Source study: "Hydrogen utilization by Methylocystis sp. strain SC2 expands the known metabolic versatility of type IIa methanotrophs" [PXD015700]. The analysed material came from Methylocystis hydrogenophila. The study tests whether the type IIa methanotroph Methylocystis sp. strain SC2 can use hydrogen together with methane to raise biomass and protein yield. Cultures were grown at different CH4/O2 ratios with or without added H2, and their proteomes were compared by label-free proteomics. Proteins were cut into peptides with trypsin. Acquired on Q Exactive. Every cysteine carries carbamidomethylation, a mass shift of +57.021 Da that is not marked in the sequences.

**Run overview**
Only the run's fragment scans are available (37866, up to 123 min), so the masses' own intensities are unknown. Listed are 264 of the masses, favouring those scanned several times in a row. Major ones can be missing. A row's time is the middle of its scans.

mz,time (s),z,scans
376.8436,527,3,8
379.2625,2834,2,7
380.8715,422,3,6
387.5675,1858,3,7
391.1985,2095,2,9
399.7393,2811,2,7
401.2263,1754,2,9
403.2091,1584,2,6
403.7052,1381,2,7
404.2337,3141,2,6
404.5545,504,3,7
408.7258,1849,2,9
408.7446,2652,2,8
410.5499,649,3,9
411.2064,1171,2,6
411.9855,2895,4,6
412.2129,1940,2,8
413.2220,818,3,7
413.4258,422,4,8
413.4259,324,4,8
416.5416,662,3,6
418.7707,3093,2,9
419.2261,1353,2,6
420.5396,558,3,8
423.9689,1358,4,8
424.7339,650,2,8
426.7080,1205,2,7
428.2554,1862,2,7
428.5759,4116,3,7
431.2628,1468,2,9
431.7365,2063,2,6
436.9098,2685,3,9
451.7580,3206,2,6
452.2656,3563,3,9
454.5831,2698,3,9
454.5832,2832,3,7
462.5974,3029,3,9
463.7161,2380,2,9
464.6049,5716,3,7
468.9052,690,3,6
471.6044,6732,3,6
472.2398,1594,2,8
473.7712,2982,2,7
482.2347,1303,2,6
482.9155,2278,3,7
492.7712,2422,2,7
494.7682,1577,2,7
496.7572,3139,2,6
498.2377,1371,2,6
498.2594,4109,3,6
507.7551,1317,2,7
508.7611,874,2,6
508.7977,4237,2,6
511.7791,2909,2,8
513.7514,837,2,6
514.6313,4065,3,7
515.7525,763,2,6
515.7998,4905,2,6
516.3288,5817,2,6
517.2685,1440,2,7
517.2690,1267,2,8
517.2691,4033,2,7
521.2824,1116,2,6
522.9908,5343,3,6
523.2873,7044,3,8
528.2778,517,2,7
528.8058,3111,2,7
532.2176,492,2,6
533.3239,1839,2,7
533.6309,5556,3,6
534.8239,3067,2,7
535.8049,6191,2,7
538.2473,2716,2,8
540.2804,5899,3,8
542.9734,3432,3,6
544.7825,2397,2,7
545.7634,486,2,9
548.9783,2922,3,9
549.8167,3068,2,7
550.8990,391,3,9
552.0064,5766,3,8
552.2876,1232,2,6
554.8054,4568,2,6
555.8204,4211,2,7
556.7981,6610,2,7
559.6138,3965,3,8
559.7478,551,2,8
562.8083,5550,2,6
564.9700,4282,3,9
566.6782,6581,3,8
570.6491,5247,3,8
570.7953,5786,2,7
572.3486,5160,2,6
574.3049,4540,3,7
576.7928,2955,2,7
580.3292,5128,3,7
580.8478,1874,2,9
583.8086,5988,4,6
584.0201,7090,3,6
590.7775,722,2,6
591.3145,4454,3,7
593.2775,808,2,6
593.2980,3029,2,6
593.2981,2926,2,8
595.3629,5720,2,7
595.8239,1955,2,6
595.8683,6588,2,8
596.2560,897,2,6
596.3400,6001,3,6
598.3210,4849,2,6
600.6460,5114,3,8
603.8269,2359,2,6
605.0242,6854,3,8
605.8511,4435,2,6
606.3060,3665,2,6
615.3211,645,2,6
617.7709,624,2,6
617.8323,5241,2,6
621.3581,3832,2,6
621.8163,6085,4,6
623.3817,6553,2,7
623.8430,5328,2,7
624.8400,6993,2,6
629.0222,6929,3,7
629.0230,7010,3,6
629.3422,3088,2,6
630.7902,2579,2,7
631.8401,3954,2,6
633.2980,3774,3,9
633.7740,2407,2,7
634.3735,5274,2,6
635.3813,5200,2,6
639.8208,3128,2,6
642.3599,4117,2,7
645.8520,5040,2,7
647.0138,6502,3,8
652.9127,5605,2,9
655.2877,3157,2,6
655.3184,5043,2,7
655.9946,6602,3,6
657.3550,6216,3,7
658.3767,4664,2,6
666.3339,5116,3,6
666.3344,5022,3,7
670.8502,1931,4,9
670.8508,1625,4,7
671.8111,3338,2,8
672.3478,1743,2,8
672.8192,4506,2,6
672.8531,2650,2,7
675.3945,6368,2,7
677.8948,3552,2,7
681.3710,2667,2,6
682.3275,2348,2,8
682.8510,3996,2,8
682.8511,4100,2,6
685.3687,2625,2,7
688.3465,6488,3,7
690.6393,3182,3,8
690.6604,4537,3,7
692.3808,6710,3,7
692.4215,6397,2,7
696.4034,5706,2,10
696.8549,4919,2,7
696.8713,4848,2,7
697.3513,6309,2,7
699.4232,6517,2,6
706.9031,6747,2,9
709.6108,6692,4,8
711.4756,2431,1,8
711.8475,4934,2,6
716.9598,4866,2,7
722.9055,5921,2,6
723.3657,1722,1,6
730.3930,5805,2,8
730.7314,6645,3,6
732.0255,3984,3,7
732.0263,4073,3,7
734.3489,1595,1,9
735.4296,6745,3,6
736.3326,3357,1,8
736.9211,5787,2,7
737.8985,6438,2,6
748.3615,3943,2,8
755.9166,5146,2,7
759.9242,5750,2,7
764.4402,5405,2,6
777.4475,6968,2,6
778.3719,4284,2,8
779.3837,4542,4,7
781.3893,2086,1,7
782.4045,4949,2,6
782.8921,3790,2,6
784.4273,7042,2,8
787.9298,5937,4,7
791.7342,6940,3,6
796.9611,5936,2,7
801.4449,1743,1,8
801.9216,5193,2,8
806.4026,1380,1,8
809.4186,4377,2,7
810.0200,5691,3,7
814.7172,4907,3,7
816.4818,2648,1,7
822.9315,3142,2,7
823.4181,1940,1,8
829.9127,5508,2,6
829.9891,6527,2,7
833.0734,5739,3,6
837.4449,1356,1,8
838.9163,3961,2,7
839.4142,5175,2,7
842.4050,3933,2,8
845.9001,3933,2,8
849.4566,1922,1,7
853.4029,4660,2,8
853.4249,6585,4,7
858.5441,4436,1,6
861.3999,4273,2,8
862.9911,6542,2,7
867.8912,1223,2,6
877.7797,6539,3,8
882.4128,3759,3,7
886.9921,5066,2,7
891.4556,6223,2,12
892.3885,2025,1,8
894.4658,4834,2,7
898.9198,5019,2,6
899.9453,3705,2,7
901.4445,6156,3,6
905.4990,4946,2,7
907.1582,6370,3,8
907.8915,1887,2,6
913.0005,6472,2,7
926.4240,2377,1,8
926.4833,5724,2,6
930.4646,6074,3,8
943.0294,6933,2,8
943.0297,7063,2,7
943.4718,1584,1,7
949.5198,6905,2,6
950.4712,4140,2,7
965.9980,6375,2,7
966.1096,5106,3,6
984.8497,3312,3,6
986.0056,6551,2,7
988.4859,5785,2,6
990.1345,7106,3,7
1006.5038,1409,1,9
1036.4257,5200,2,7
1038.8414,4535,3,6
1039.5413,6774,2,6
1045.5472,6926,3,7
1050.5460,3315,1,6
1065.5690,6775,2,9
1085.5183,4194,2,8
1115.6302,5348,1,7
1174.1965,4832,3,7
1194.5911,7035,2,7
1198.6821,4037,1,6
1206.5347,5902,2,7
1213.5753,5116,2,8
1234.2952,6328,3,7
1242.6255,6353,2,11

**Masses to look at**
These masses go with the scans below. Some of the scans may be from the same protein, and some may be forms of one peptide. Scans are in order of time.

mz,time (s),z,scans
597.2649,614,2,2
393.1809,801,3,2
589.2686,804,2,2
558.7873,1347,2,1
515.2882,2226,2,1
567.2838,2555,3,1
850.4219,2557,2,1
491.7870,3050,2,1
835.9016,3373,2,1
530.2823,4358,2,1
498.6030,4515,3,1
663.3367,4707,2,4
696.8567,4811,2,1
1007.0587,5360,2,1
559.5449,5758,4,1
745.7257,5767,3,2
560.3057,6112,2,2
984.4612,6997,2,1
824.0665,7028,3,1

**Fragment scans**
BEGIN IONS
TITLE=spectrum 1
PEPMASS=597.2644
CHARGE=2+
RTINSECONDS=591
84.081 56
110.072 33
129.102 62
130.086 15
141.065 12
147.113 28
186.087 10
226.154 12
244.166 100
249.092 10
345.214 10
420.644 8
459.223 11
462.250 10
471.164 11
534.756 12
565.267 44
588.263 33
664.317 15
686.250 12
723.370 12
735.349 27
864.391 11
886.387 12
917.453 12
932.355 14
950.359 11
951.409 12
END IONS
Assignment: M(+15.99)EGHSQYTPK
Match confidence: 99%
Fragment ions:
- immonium K-NH3, 84.08
- immonium H, 110.07
- y1-H2O, 129.10
- y1-NH3, 130.09
- y1, 147.11
- y2-H2O, 226.15
- y2, 244.17
- a2, 249.09
- y3, 345.21
- y8^2, 459.22
- b4, 471.16
- p-CH4SO^2, 565.27
- p-H2O^2, 588.26
- b6, 686.25
- y6, 723.37
- y8, 917.45
- b8-H2O, 932.36
- b8, 950.36

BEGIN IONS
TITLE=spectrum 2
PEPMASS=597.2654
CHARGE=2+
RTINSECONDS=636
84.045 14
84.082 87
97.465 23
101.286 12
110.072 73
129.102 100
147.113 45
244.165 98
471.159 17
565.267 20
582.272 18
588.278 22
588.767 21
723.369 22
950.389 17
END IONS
The same precursor as scan 1. Recurring here: scan 1's b4, y1, y2 and y6.
Assignment: M(+15.99)EGHSQYTPK
Match confidence: 90%
Fragment ions:
- immonium E-H2O, 84.05
- immonium K-NH3, 84.08
- immonium H, 110.07
- y1-H2O, 129.10
- y1, 147.11
- y2, 244.17
- b4, 471.16
- p-CH4SO^2, 565.27
- y6, 723.37

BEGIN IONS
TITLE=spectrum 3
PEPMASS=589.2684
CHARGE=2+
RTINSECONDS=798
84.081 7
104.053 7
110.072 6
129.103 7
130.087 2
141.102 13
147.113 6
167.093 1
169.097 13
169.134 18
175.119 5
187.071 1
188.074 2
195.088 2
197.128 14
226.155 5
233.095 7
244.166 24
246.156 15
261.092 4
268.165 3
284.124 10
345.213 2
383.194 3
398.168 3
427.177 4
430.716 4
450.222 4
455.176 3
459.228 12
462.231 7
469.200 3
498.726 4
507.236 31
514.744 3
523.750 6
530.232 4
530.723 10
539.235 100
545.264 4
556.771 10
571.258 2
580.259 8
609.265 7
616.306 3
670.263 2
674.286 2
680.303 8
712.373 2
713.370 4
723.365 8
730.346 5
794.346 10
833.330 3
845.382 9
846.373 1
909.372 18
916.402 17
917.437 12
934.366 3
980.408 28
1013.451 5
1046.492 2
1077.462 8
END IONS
Against scan 1, the neutral mass is about 15.99 Da lighter. Recurring here: that scan's y1, y2, y3, y6, y8 and y8^2. Shifted by that mass: scan 1's b4 to 455.18, b6 to 670.26, b8 to 934.37.
Assignment: MEGHSQYTPK
Match confidence: 99%
Fragment ions:
- immonium K-NH3, 84.08
- immonium M, 104.05
- immonium H, 110.07
- y1-H2O, 129.10
- y1-NH3, 130.09
- y1, 147.11
- y2-H2O, 226.16
- a2, 233.10
- y2, 244.17
- b2, 261.09
- y3, 345.21
- a4, 427.18
- y7^2, 430.72
- y8-H2O^2, 450.22
- b4, 455.18
- y8^2, 459.23
- y9-H2O^2, 514.74
- y9^2, 523.75
- p-H2O^2, 580.26
- b6, 670.26
- y6, 723.37
- b7, 833.33
- y8, 917.44
- b8, 934.37
- y9, 1046.49
Apparently also in the isolation window: VPADNAM(+15.99)SEAR (2+, m/z 588.77): y1 175.12, b2 197.13, y2 246.16, b3 268.17, b4 383.19, y4 462.23, y5 609.27, y6 680.30, y7 794.35, y8 909.37, y9 980.41, y10 1077.46

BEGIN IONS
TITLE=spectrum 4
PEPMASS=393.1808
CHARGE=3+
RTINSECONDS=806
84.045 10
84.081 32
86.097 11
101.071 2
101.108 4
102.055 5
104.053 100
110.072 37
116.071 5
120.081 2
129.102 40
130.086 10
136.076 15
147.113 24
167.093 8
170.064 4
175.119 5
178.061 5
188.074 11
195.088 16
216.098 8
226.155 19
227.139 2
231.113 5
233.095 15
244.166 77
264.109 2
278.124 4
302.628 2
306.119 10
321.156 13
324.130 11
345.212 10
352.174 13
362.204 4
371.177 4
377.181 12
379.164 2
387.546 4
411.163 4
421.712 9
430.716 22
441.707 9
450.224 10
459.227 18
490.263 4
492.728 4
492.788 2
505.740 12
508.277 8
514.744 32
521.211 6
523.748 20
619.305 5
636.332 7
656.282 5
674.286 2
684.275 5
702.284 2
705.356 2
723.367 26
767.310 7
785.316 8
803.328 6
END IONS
Same neutral mass as scan 3, in a different charge state and at about the same time. Shared peaks include scan 3's y1, y2, y3, y6, y7^2, y8^2 and y9^2.
Assignment: MEGHSQYTPK
Match confidence: 99%
Fragment ions:
- immonium E-H2O, 84.05
- immonium K-NH3, 84.08
- immonium Q, 101.07
- immonium K, 101.11
- immonium E, 102.06
- immonium M, 104.05
- immonium H, 110.07
- y1-H2O, 129.10
- y1-NH3, 130.09
- immonium Y, 136.08
- y1, 147.11
- int GH-CO, 167.09
- int GH, 195.09
- int SQ, 216.10
- y2-H2O, 226.16
- y2-NH3, 227.14
- a2, 233.10
- y2, 244.17
- int EGH-H2O, 306.12
- int EGH, 324.13
- y3, 345.21
- int EGHS, 411.16
- y7-H2O^2, 421.71
- y7^2, 430.72
- y8-H2O^2, 450.22
- y8^2, 459.23
- y4-H2O, 490.26
- y4, 508.28
- y9-H2O^2, 514.74
- y9^2, 523.75
- y5-NH3, 619.31
- y5, 636.33
- y6-H2O, 705.36
- y6, 723.37

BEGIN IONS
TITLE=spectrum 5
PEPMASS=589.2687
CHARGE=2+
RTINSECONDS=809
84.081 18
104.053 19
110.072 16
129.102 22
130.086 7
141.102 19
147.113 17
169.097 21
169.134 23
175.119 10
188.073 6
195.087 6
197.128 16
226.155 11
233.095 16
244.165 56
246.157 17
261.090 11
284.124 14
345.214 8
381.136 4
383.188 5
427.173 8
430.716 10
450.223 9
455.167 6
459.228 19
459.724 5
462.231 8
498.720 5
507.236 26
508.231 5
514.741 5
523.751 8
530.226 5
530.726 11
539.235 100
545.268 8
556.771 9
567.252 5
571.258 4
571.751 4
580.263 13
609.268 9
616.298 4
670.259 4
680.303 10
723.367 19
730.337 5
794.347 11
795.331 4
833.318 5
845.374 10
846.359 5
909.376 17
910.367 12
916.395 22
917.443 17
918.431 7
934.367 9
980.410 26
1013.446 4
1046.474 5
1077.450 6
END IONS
Same precursor as scan 3 and at about the same time. The peaks in common include scan 3's y2, y3, y6, y7^2, y8, y8^2, y9 and y9^2.
Assignment: MEGHSQYTPK
Match confidence: 99%
Fragment ions:
- immonium K-NH3, 84.08
- immonium M, 104.05
- immonium H, 110.07
- y1-H2O, 129.10
- y1-NH3, 130.09
- y1, 147.11
- y2-H2O, 226.16
- a2, 233.10
- y2, 244.17
- b2, 261.09
- y3, 345.21
- a4, 427.17
- y7^2, 430.72
- y8-H2O^2, 450.22
- b4, 455.17
- y8^2, 459.23
- y9-H2O^2, 514.74
- y9^2, 523.75
- p-H2O^2, 580.26
- b6, 670.26
- y6, 723.37
- b7, 833.32
- y8, 917.44
- b8, 934.37
- y9, 1046.47
Apparently also in the isolation window: VPADNAM(+15.99)SEAR (2+, m/z 588.77): y1 175.12, b2 197.13, y2 246.16, y4 462.23, y5 609.27, y6 680.30, y7 794.35, y8 909.38, y9 980.41

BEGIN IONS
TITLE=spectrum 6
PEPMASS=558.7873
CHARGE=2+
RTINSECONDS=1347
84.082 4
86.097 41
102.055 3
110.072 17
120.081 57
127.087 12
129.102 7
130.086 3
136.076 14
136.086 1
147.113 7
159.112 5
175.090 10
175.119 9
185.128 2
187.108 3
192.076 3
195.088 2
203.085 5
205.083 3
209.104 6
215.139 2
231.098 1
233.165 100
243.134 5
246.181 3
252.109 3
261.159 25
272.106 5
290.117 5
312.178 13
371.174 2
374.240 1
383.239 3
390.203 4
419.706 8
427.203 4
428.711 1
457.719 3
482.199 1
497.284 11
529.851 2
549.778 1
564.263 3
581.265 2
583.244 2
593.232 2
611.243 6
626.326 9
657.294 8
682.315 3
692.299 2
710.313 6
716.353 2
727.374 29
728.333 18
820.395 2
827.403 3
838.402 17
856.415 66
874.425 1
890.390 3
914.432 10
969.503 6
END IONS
Assignment: FIETEGGHVK
Match confidence: 99%
Fragment ions:
- immonium K-NH3, 84.08
- immonium L/I, 86.10
- immonium E, 102.06
- immonium H, 110.07
- immonium F, 120.08
- y1-H2O, 129.10
- y1-NH3, 130.09
- y1, 147.11
- int GH, 195.09
- int IE-CO, 215.14
- int ET, 231.10
- a2, 233.17
- int IE, 243.13
- y2, 246.18
- int GGH, 252.11
- b2, 261.16
- y3, 383.24
- b3, 390.20
- y8-H2O^2, 419.71
- y8^2, 428.71
- y5, 497.28
- p-H2O^2, 549.78
- y6, 626.33
- y7, 727.37
- y8-H2O, 838.40
- y8, 856.42
- y9, 969.50

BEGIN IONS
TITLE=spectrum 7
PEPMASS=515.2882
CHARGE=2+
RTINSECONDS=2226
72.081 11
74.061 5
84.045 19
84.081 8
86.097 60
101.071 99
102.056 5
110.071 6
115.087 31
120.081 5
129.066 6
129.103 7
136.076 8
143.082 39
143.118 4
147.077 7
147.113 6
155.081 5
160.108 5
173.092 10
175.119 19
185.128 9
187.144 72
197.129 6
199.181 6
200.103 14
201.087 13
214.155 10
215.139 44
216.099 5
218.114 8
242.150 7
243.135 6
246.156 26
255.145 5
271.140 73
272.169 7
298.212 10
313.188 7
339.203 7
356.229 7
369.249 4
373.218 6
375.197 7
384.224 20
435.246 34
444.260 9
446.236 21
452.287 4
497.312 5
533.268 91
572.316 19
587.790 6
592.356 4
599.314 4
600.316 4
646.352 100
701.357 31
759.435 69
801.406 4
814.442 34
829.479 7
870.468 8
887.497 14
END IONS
Assignment: AAQLLSAEAR
Match confidence: 99%
Fragment ions:
- immonium E-H2O, 84.05
- immonium L/I, 86.10
- immonium Q, 101.07
- immonium E, 102.06
- a2, 115.09
- b2, 143.08
- int AE-CO, 173.09
- y1, 175.12
- int AQ, 200.10
- int AE, 201.09
- int QL-CO, 214.16
- int QL, 242.15
- y2, 246.16
- b3, 271.14
- int AQL, 313.19
- a4, 356.23
- y3, 375.20
- b4, 384.22
- y8-H2O^2, 435.25
- y4, 446.24
- b5, 497.31
- y5, 533.27
- y6, 646.35
- y7, 759.44
- y8-NH3, 870.47
- y8, 887.50

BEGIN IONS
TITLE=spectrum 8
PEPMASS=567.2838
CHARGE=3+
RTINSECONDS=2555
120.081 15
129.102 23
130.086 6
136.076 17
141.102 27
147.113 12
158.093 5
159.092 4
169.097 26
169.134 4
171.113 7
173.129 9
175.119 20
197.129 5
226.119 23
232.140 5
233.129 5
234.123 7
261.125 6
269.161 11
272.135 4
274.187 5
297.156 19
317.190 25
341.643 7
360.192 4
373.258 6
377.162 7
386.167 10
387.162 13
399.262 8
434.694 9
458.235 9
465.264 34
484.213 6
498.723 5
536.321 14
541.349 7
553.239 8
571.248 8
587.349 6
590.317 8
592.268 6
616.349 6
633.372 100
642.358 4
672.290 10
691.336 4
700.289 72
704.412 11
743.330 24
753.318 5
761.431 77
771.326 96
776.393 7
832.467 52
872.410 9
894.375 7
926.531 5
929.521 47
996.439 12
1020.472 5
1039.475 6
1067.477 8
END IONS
Assignment: DRDPSEAPAGAPYVVR
Match confidence: 99%
Fragment ions:
- immonium Y, 136.08
- int AP-CO, 141.10
- y1-NH3, 158.09
- int AP, 169.10
- y1, 175.12
- int PAG, 226.12
- int PY-CO, 233.13
- int PY, 261.13
- b2, 272.14
- y2, 274.19
- int APAG, 297.16
- y5^2, 317.19
- b6-H2O^2, 341.64
- int PYV, 360.19
- y3, 373.26
- b7-H2O^2, 377.16
- b7^2, 386.17
- b3, 387.16
- b8^2, 434.69
- y9^2, 465.26
- b4, 484.21
- b10^2, 498.72
- y4, 536.32
- b5-H2O, 553.24
- b5, 571.25
- y5-NH3, 616.35
- y5, 633.37
- a6, 672.29
- b6, 700.29
- y6, 704.41
- a7, 743.33
- b7-H2O, 753.32
- y7, 761.43
- b7, 771.33
- y8, 832.47
- y9, 929.52
- b10, 996.44
- a11, 1039.48
- b11, 1067.48

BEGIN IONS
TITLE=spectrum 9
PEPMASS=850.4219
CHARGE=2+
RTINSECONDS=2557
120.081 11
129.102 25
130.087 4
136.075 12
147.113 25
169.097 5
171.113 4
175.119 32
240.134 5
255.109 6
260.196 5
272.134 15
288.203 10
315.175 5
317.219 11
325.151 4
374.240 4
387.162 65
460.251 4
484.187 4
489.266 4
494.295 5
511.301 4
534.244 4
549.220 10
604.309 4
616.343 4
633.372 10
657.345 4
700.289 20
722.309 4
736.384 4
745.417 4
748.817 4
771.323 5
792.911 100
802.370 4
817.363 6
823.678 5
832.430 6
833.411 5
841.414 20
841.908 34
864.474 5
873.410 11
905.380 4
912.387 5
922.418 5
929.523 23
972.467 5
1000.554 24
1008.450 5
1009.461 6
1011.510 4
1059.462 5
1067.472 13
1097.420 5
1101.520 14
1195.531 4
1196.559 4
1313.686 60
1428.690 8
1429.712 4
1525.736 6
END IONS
Same neutral mass as scan 8, in a different charge state and at about the same time. Shared peaks include scan 8's b2, b3, b6, b7, b11, y1, y5 and y9.
Assignment: DRDPSEAPAGAPYVVR
Match confidence: 90%
Fragment ions:
- immonium Y, 136.08
- int AP, 169.10
- y1, 175.12
- int APA, 240.13
- b2-NH3, 255.11
- b2, 272.13
- b3, 387.16
- b11^2, 534.24
- y5-NH3, 616.34
- y5, 633.37
- y13^2, 657.35
- b6, 700.29
- b7, 771.32
- y15^2, 792.91
- p-H2O^2, 841.41
- p-NH3^2, 841.91
- y9, 929.52
- y10, 1000.55
- b11, 1067.47
- y13, 1313.69
- b15, 1525.74

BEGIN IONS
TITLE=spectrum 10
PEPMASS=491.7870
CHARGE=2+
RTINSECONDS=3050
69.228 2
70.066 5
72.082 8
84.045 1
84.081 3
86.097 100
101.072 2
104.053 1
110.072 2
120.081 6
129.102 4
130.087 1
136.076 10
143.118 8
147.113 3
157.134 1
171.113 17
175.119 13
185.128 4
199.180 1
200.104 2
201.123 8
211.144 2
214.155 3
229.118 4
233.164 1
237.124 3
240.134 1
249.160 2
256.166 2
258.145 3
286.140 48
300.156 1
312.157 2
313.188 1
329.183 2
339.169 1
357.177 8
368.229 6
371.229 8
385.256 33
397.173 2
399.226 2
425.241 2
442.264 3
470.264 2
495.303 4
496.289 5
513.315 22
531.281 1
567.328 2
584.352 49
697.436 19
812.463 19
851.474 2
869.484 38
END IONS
Assignment: LGDLAQPLR
Match confidence: 99%
Fragment ions:
- immonium P, 70.07
- immonium Q-NH3, 84.05
- immonium L/I, 86.10
- immonium Q, 101.07
- a2, 143.12
- int LA-CO, 157.13
- b2, 171.11
- y1, 175.12
- int LA, 185.13
- int AQ, 200.10
- int DL-CO, 201.12
- int PL, 211.14
- int DL, 229.12
- a3, 258.15
- b3, 286.14
- int DLA, 300.16
- int LAQ, 313.19
- int GDLA, 357.18
- y3-NH3, 368.23
- a4, 371.23
- y3, 385.26
- b4, 399.23
- a5, 442.26
- b5, 470.26
- y4-H2O, 495.30
- y4-NH3, 496.29
- y4, 513.32
- y5-NH3, 567.33
- y5, 584.35
- y6, 697.44
- y7, 812.46
- y8-H2O, 851.47
- y8, 869.48

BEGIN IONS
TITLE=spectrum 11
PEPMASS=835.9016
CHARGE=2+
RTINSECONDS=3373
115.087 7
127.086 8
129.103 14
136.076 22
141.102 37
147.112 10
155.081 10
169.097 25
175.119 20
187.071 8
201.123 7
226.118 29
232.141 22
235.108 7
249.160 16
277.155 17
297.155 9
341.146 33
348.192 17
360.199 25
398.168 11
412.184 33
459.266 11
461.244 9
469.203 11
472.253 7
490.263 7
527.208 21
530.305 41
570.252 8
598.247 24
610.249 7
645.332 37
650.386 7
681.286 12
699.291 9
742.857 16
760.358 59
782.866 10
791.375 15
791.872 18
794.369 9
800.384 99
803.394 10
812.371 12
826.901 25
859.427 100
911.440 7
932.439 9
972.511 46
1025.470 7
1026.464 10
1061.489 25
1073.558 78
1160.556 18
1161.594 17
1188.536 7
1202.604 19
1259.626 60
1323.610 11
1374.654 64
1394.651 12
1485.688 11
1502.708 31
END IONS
Assignment: APQDGETIVDDAVQGR
Match confidence: 99%
Fragment ions:
- a2, 141.10
- b2, 169.10
- y1, 175.12
- int GE, 187.07
- int PQ, 226.12
- y2, 232.14
- b3, 297.16
- int PQD, 341.15
- y3, 360.20
- int PQDG, 398.17
- b4, 412.18
- y4, 459.27
- b5, 469.20
- int PQDGE, 527.21
- y5, 530.31
- a6, 570.25
- b6, 598.25
- y6, 645.33
- b7-H2O, 681.29
- b7, 699.29
- y14-H2O^2, 742.86
- y7, 760.36
- y15-H2O^2, 791.38
- y15-NH3^2, 791.87
- b8-H2O, 794.37
- y15^2, 800.38
- b8, 812.37
- p-H2O^2, 826.90
- y8, 859.43
- b9, 911.44
- y9, 972.51
- b10, 1026.46
- y10, 1073.56
- y11, 1202.60
- y12, 1259.63
- y13, 1374.65
- y14-NH3, 1485.69
- y14, 1502.71

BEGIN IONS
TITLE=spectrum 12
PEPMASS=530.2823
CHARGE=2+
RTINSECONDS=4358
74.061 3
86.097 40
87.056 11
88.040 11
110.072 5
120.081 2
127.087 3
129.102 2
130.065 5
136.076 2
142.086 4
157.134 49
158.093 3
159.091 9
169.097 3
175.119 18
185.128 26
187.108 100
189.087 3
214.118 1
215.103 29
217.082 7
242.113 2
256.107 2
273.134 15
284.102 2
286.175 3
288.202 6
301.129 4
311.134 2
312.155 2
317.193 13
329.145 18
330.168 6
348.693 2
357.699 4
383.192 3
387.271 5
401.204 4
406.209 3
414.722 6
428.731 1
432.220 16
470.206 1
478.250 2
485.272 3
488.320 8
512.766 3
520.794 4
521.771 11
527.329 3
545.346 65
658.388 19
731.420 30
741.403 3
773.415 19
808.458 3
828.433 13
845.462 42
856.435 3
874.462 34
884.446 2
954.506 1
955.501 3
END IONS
Assignment: DVNWGTVLR
Match confidence: 99%
Fragment ions:
- immonium T, 74.06
- immonium L/I, 86.10
- immonium N, 87.06
- a1, 88.04
- y1-NH3, 158.09
- immonium W, 159.09
- y1, 175.12
- a2, 187.11
- int VN, 214.12
- b2, 215.10
- int NW-CO, 273.13
- y2, 288.20
- int NW, 301.13
- b3-H2O, 311.13
- b3, 329.15
- y6-NH3^2, 357.70
- y3, 387.27
- y7-NH3^2, 414.72
- y4, 488.32
- p-NH3^2, 521.77
- y5-H2O, 527.33
- y5, 545.35
- y6, 731.42
- y7-NH3, 828.43
- y7, 845.46

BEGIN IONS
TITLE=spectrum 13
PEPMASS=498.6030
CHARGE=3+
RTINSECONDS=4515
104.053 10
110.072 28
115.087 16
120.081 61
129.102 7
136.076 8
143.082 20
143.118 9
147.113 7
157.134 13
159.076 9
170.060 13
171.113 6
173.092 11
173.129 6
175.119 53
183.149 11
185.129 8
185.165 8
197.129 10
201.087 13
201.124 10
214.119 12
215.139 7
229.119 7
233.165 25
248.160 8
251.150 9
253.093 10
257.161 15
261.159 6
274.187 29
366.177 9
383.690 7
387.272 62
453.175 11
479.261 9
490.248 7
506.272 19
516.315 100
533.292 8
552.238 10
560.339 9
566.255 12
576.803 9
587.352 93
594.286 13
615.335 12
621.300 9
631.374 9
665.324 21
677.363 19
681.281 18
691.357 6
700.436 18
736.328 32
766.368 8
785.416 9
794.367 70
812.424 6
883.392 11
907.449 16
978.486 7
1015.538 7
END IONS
Assignment: LDIHDAELAE(+14.02)VVR
Match confidence: 55%
Fragment ions:
- immonium H, 110.07
- int LA-CO, 157.13
- int AE-CO, 173.09
- y1, 175.12
- int LA, 185.13
- int AE, 201.09
- a2, 201.12
- b2, 229.12
- int IH, 251.15
- int HD, 253.09
- y2-NH3, 257.16
- y2, 274.19
- int DIH, 366.18
- int HDAE, 453.18
- b4, 479.26
- y4, 516.32
- y10^2, 576.80
- y5, 587.35
- b5, 594.29
- b6, 665.32
- y6, 700.44
- a7, 766.37
- b7, 794.37
- b8, 907.45
- b9, 978.49
- y9, 1015.54

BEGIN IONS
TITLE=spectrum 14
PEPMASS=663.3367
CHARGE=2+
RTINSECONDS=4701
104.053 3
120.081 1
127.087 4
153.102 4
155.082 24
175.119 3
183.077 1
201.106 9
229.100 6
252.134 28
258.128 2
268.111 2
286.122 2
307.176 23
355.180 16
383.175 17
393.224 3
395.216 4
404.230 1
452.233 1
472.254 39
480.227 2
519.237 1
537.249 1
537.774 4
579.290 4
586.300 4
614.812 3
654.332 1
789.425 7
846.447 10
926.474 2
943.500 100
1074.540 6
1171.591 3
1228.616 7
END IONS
Assignment: no peptide assigned

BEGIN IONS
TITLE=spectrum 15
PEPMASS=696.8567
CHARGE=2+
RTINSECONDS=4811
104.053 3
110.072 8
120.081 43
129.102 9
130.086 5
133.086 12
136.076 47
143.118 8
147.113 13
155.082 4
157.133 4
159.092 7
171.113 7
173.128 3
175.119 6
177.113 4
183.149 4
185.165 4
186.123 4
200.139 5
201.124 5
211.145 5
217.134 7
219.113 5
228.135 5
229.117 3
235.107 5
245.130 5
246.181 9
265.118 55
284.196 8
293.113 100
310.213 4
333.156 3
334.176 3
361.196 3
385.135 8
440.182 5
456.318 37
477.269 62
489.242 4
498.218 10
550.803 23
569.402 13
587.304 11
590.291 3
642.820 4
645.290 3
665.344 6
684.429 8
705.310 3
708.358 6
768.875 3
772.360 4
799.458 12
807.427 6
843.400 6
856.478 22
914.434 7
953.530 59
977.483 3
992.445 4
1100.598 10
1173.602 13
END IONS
Assignment: unknown

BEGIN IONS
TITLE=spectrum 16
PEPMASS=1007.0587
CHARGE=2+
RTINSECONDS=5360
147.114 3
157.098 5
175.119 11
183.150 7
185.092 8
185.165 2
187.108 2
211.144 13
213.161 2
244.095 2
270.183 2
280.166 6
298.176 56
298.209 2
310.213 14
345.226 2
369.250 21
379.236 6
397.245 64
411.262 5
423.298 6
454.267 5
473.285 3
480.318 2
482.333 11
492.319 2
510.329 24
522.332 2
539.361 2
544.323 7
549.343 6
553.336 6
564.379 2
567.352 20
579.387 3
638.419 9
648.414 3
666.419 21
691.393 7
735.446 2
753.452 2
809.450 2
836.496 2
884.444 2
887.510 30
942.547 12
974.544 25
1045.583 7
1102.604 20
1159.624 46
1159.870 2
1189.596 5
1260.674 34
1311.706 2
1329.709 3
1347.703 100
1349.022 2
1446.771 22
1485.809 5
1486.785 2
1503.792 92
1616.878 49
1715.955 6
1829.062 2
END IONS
Assignment: SPLVIGVSTGGASPVFAQAVR
Match confidence: 99%
Fragment ions:
- a2, 157.10
- y1, 175.12
- int PL-CO, 183.15
- b2, 185.09
- int LV-CO, 185.17
- int VS, 187.11
- int PL, 211.14
- int LV, 213.16
- a3, 270.18
- b3-H2O, 280.17
- b3, 298.18
- int PLV, 310.21
- y3, 345.23
- a4, 369.25
- b4-H2O, 379.24
- b4, 397.25
- int PLVI, 423.30
- y4, 473.29
- int PLVIG, 480.32
- a5, 482.33
- b5-H2O, 492.32
- b5, 510.33
- y5, 544.32
- b6-H2O, 549.34
- b6, 567.35
- int PLVIGV, 579.39
- b7-H2O, 648.41
- b7, 666.42
- y6, 691.39
- b8-H2O, 735.45
- b8, 753.45
- b9-H2O, 836.50
- y8, 887.51
- y9, 974.54
- y10, 1045.58
- y11, 1102.60
- y12, 1159.62
- y13, 1260.67
- y14, 1347.70
- y15, 1446.77
- y16, 1503.79
- y17, 1616.88
- y18, 1715.96

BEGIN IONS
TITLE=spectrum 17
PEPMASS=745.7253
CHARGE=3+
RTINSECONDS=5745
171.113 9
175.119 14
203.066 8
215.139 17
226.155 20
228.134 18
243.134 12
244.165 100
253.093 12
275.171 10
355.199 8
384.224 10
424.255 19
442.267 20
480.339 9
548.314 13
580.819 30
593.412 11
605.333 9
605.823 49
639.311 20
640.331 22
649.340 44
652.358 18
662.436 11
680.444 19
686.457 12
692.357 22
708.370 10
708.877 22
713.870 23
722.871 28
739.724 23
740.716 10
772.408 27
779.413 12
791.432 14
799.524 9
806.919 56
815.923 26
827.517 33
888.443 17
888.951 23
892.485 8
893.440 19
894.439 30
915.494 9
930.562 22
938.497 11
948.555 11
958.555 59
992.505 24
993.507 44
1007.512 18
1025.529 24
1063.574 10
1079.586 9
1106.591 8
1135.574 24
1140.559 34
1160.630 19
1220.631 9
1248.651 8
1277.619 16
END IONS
Assignment: RLPILSFMHDSFVSYPTPK
Match confidence: 99%
Fragment ions:
- b3-H2O^2, 175.12
- int DS, 203.07
- y2-H2O, 226.16
- y2, 244.17
- int HD, 253.09
- y4-H2O, 424.26
- y4, 442.27
- b9^2, 548.31
- b5, 593.41
- y5, 605.33
- b10^2, 605.82
- y11^2, 639.31
- b11-H2O^2, 640.33
- b11^2, 649.34
- b6-H2O, 662.44
- b6, 680.44
- y6, 692.36
- b12-H2O^2, 713.87
- b12^2, 722.87
- p-H2O^3, 739.72
- b13^2, 772.41
- y7, 791.43
- a7, 799.52
- b14-H2O^2, 806.92
- b14^2, 815.92
- b7, 827.52
- b15-H2O^2, 888.44
- b15-NH3^2, 888.95
- a8, 930.56
- y8, 938.50
- b8, 958.56
- y9-H2O, 1007.51
- y9, 1025.53
- y10, 1140.56
- y11, 1277.62

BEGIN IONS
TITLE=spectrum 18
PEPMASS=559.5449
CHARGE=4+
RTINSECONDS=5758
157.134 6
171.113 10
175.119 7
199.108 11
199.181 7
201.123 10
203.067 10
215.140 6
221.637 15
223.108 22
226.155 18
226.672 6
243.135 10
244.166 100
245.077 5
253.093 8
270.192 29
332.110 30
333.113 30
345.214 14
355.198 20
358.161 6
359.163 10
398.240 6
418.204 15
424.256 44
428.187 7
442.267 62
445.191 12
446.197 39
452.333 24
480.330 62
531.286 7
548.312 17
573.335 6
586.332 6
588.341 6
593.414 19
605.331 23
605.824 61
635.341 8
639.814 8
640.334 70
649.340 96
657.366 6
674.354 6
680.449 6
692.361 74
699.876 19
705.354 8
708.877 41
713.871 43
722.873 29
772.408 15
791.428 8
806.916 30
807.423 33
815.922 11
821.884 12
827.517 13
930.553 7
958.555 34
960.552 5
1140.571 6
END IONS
The same neutral mass as scan 17, at another charge and at about the same time. Shared peaks include that scan's b12^2, b13^2, b14^2, y2, y4, y5, y6 and y7.
Assignment: RLPILSFMHDSFVSYPTPK
Match confidence: 99%
Fragment ions:
- int PT-CO, 171.11
- b3-H2O^2, 175.12
- int PT, 199.11
- int LS, 201.12
- int DS, 203.07
- y4^2, 221.64
- y2-H2O, 226.16
- y2, 244.17
- int HD, 253.09
- b2, 270.19
- y3, 345.21
- y4-H2O, 424.26
- y4, 442.27
- a4, 452.33
- b4, 480.33
- b9^2, 548.31
- b5, 593.41
- y5, 605.33
- b10^2, 605.82
- b11-H2O^2, 640.33
- b11^2, 649.34
- y6-H2O, 674.35
- b6, 680.45
- y6, 692.36
- b12-H2O^2, 713.87
- b12^2, 722.87
- b13^2, 772.41
- y7, 791.43
- b14-H2O^2, 806.92
- b14-H2O^2 13C, 807.42
- b14^2, 815.92
- y14^2, 821.88
- b7, 827.52
- b8, 958.56

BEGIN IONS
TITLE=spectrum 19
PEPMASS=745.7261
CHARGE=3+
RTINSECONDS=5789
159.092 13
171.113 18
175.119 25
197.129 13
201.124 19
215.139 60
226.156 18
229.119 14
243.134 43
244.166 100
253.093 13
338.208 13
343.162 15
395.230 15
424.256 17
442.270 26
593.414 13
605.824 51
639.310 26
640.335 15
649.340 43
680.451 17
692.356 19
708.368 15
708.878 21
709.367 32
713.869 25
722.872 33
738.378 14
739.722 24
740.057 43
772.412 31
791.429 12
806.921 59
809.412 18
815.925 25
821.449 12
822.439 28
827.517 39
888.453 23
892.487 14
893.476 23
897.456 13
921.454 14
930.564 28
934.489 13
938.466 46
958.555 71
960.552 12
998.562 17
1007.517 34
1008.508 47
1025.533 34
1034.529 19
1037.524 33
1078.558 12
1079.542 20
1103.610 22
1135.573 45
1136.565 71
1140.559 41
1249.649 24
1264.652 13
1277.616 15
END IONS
The same precursor as scan 17. The peaks in common include scan 17's y2, y4, y6, y7, y9, y10, y11 and y11^2.
Assignment: RLPILSFMHDSFVSYPTPK
Match confidence: 99%
Fragment ions:
- b3-H2O^2, 175.12
- int LS, 201.12
- y2-H2O, 226.16
- y2, 244.17
- int HD, 253.09
- y4-H2O, 424.26
- y4, 442.27
- b5, 593.41
- b10^2, 605.82
- y11^2, 639.31
- b11-H2O^2, 640.34
- b11^2, 649.34
- b6, 680.45
- y6, 692.36
- b12-H2O^2, 713.87
- b12^2, 722.87
- p-H2O^3, 739.72
- p-NH3^3, 740.06
- b13^2, 772.41
- y7, 791.43
- b14-H2O^2, 806.92
- b14^2, 815.93
- b7, 827.52
- b15-H2O^2, 888.45
- b15^2, 897.46
- a8, 930.56
- b8, 958.56
- y9-H2O, 1007.52
- y9-NH3, 1008.51
- y9, 1025.53
- y10, 1140.56
- y11, 1277.62

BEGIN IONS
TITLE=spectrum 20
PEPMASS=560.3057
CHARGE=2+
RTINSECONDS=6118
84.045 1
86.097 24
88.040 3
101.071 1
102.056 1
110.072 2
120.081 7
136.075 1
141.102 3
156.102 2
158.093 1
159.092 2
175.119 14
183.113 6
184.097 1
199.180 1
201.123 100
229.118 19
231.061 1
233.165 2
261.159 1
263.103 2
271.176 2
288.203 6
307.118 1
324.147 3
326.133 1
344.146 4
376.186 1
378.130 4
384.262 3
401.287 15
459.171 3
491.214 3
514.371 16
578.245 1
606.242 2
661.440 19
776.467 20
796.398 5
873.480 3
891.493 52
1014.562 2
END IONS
Assignment: DLDDFILLR
Match confidence: 99%
Fragment ions:
- immonium L/I, 86.10
- a1, 88.04
- immonium F, 120.08
- y1-NH3, 158.09
- y1, 175.12
- a2, 201.12
- b2, 229.12
- int DD, 231.06
- int FI-CO, 233.17
- int FI, 261.16
- int DF, 263.10
- y2-NH3, 271.18
- y2, 288.20
- b3-H2O, 326.13
- b3, 344.15
- int DFI, 376.19
- int DDF, 378.13
- y3-NH3, 384.26
- y3, 401.29
- b4, 459.17
- int LDDF, 491.21
- y4, 514.37
- a5, 578.25
- b5, 606.24
- y5, 661.44
- y6, 776.47
- y7-H2O, 873.48
- y7, 891.49

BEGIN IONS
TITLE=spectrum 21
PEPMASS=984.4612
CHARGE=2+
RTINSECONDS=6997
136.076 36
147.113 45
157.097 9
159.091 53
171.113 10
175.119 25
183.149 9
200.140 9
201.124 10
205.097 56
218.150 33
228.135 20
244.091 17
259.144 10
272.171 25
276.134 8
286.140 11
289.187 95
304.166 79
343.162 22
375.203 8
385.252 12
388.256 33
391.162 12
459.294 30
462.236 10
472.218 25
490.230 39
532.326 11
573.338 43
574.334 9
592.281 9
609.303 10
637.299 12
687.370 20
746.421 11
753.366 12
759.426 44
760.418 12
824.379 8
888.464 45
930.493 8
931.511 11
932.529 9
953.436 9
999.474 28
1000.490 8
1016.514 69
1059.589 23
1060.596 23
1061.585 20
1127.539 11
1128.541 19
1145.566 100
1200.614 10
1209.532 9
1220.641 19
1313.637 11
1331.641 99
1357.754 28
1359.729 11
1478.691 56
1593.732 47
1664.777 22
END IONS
Assignment: FGVADFWEQEWNAVAAK
Match confidence: 90%
Fragment ions:
- y1, 147.11
- int GV, 157.10
- immonium W, 159.09
- int VA, 171.11
- y2-H2O, 200.14
- y2-NH3, 201.12
- b2, 205.10
- y2, 218.15
- int GVA, 228.14
- int VAD, 286.14
- y3, 289.19
- b3, 304.17
- int GVAD, 343.16
- b4, 375.20
- y4, 388.26
- y5, 459.29
- a5, 462.24
- b5-H2O, 472.22
- b5, 490.23
- y6, 573.34
- a6, 609.30
- b6, 637.30
- y14-NH3^2, 824.38
- y8, 888.46
- y9, 1016.51
- y10-H2O, 1127.54
- y10-NH3, 1128.54
- y10, 1145.57
- b10, 1209.53
- y11-H2O, 1313.64
- y11, 1331.64
- y13, 1593.73
- y14, 1664.78

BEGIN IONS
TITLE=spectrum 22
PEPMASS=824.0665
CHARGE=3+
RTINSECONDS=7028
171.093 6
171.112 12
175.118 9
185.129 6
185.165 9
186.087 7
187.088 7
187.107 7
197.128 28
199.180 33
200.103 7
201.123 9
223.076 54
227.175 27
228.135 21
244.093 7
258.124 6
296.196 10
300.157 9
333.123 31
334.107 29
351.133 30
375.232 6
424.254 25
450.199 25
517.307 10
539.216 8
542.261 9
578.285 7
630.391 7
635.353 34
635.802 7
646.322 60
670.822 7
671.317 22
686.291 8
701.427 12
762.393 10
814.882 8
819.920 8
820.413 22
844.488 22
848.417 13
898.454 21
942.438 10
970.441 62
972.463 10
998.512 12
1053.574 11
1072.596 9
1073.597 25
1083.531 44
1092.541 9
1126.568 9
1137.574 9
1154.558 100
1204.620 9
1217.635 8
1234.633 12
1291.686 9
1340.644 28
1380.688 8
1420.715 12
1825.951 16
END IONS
Assignment: DANTHFGGGILAWLNAGQPVVEGM(+15.99)
Match confidence: 90%
Fragment ions:
- y2, 223.08
- int GGI, 228.14
- int PVV, 296.20
- y3-H2O, 334.11
- int QPVV, 424.25
- b5, 539.22
- b11^2, 542.26
- b13^2, 670.82
- b6, 686.29
- b16^2, 819.92
- b17^2, 848.42
- b10, 970.44
- b11, 1083.53
- a12, 1126.57
- b12, 1154.56
- b13, 1340.64

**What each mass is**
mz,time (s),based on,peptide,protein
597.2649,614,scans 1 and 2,M(+15.99)EGHSQYTPK,Cytochrome b (A0A3G8M3H7)
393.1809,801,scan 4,MEGHSQYTPK,Cytochrome b (A0A3G8M3H7)
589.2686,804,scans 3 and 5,MEGHSQYTPK,Cytochrome b (A0A3G8M3H7)
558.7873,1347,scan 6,FIETEGGHVK,Uncharacterized protein (A0A3G8M0W8)
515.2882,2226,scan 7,AAQLLSAEAR,gltX
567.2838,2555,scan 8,DRDPSEAPAGAPYVVR,gltX
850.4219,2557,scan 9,DRDPSEAPAGAPYVVR,gltX
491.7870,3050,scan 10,LGDLAQPLR,gltX
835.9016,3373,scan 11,APQDGETIVDDAVQGR,gltX
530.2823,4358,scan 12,DVNWGTVLR,Cytochrome b (A0A3G8M3H7)
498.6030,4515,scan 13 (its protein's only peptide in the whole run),LDIHDAELAE(+14.02)VVR (uncertain),"glutathione-specific gamma-glutamylcyclotransferase (A0ABX6EFA9), if the peptide is right (rests on one peptide)"
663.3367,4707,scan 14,unassigned,-
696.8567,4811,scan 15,unassigned,-
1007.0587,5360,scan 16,SPLVIGVSTGGASPVFAQAVR,cobA
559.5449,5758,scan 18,RLPILSFMHDSFVSYPTPK,Cytochrome b (A0A3G8M3H7)
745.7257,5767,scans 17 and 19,RLPILSFMHDSFVSYPTPK,Cytochrome b (A0A3G8M3H7)
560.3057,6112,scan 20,DLDDFILLR,gltX
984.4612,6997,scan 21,FGVADFWEQEWNAVAAK,Uncharacterized protein (A0A3G8M0W8)
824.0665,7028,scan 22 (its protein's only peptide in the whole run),DANTHFGGGILAWLNAGQPVVEGM(+15.99),Rhodanese domain-containing protein (A0A9W6LQK2) (rests on one peptide)

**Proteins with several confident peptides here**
- Scans 1, 2, 3, 4, 5, 12, 17, 18 and 19: 3 peptides of Cytochrome b (EHO51_07250, A0A3G8M3H7, Methylocystis rosea). These scans cover residues 1-10, 20-38 and 85-93 of its 412 residues.
- Scans 6 and 21: 2 peptides of Uncharacterized protein (EHO51_01660, A0A3G8M0W8, Methylocystis rosea). These scans cover residues 32-41 and 97-113 of its 123 residues.
- Scans 7, 8, 9, 10, 11 and 20: 5 peptides of Glutamate--tRNA ligase (gltX, A0A3G8MBL0, Methylocystis rosea). These scans cover residues 128-143, 146-161, 168-176, 386-395 and 431-439 of its 474 residues.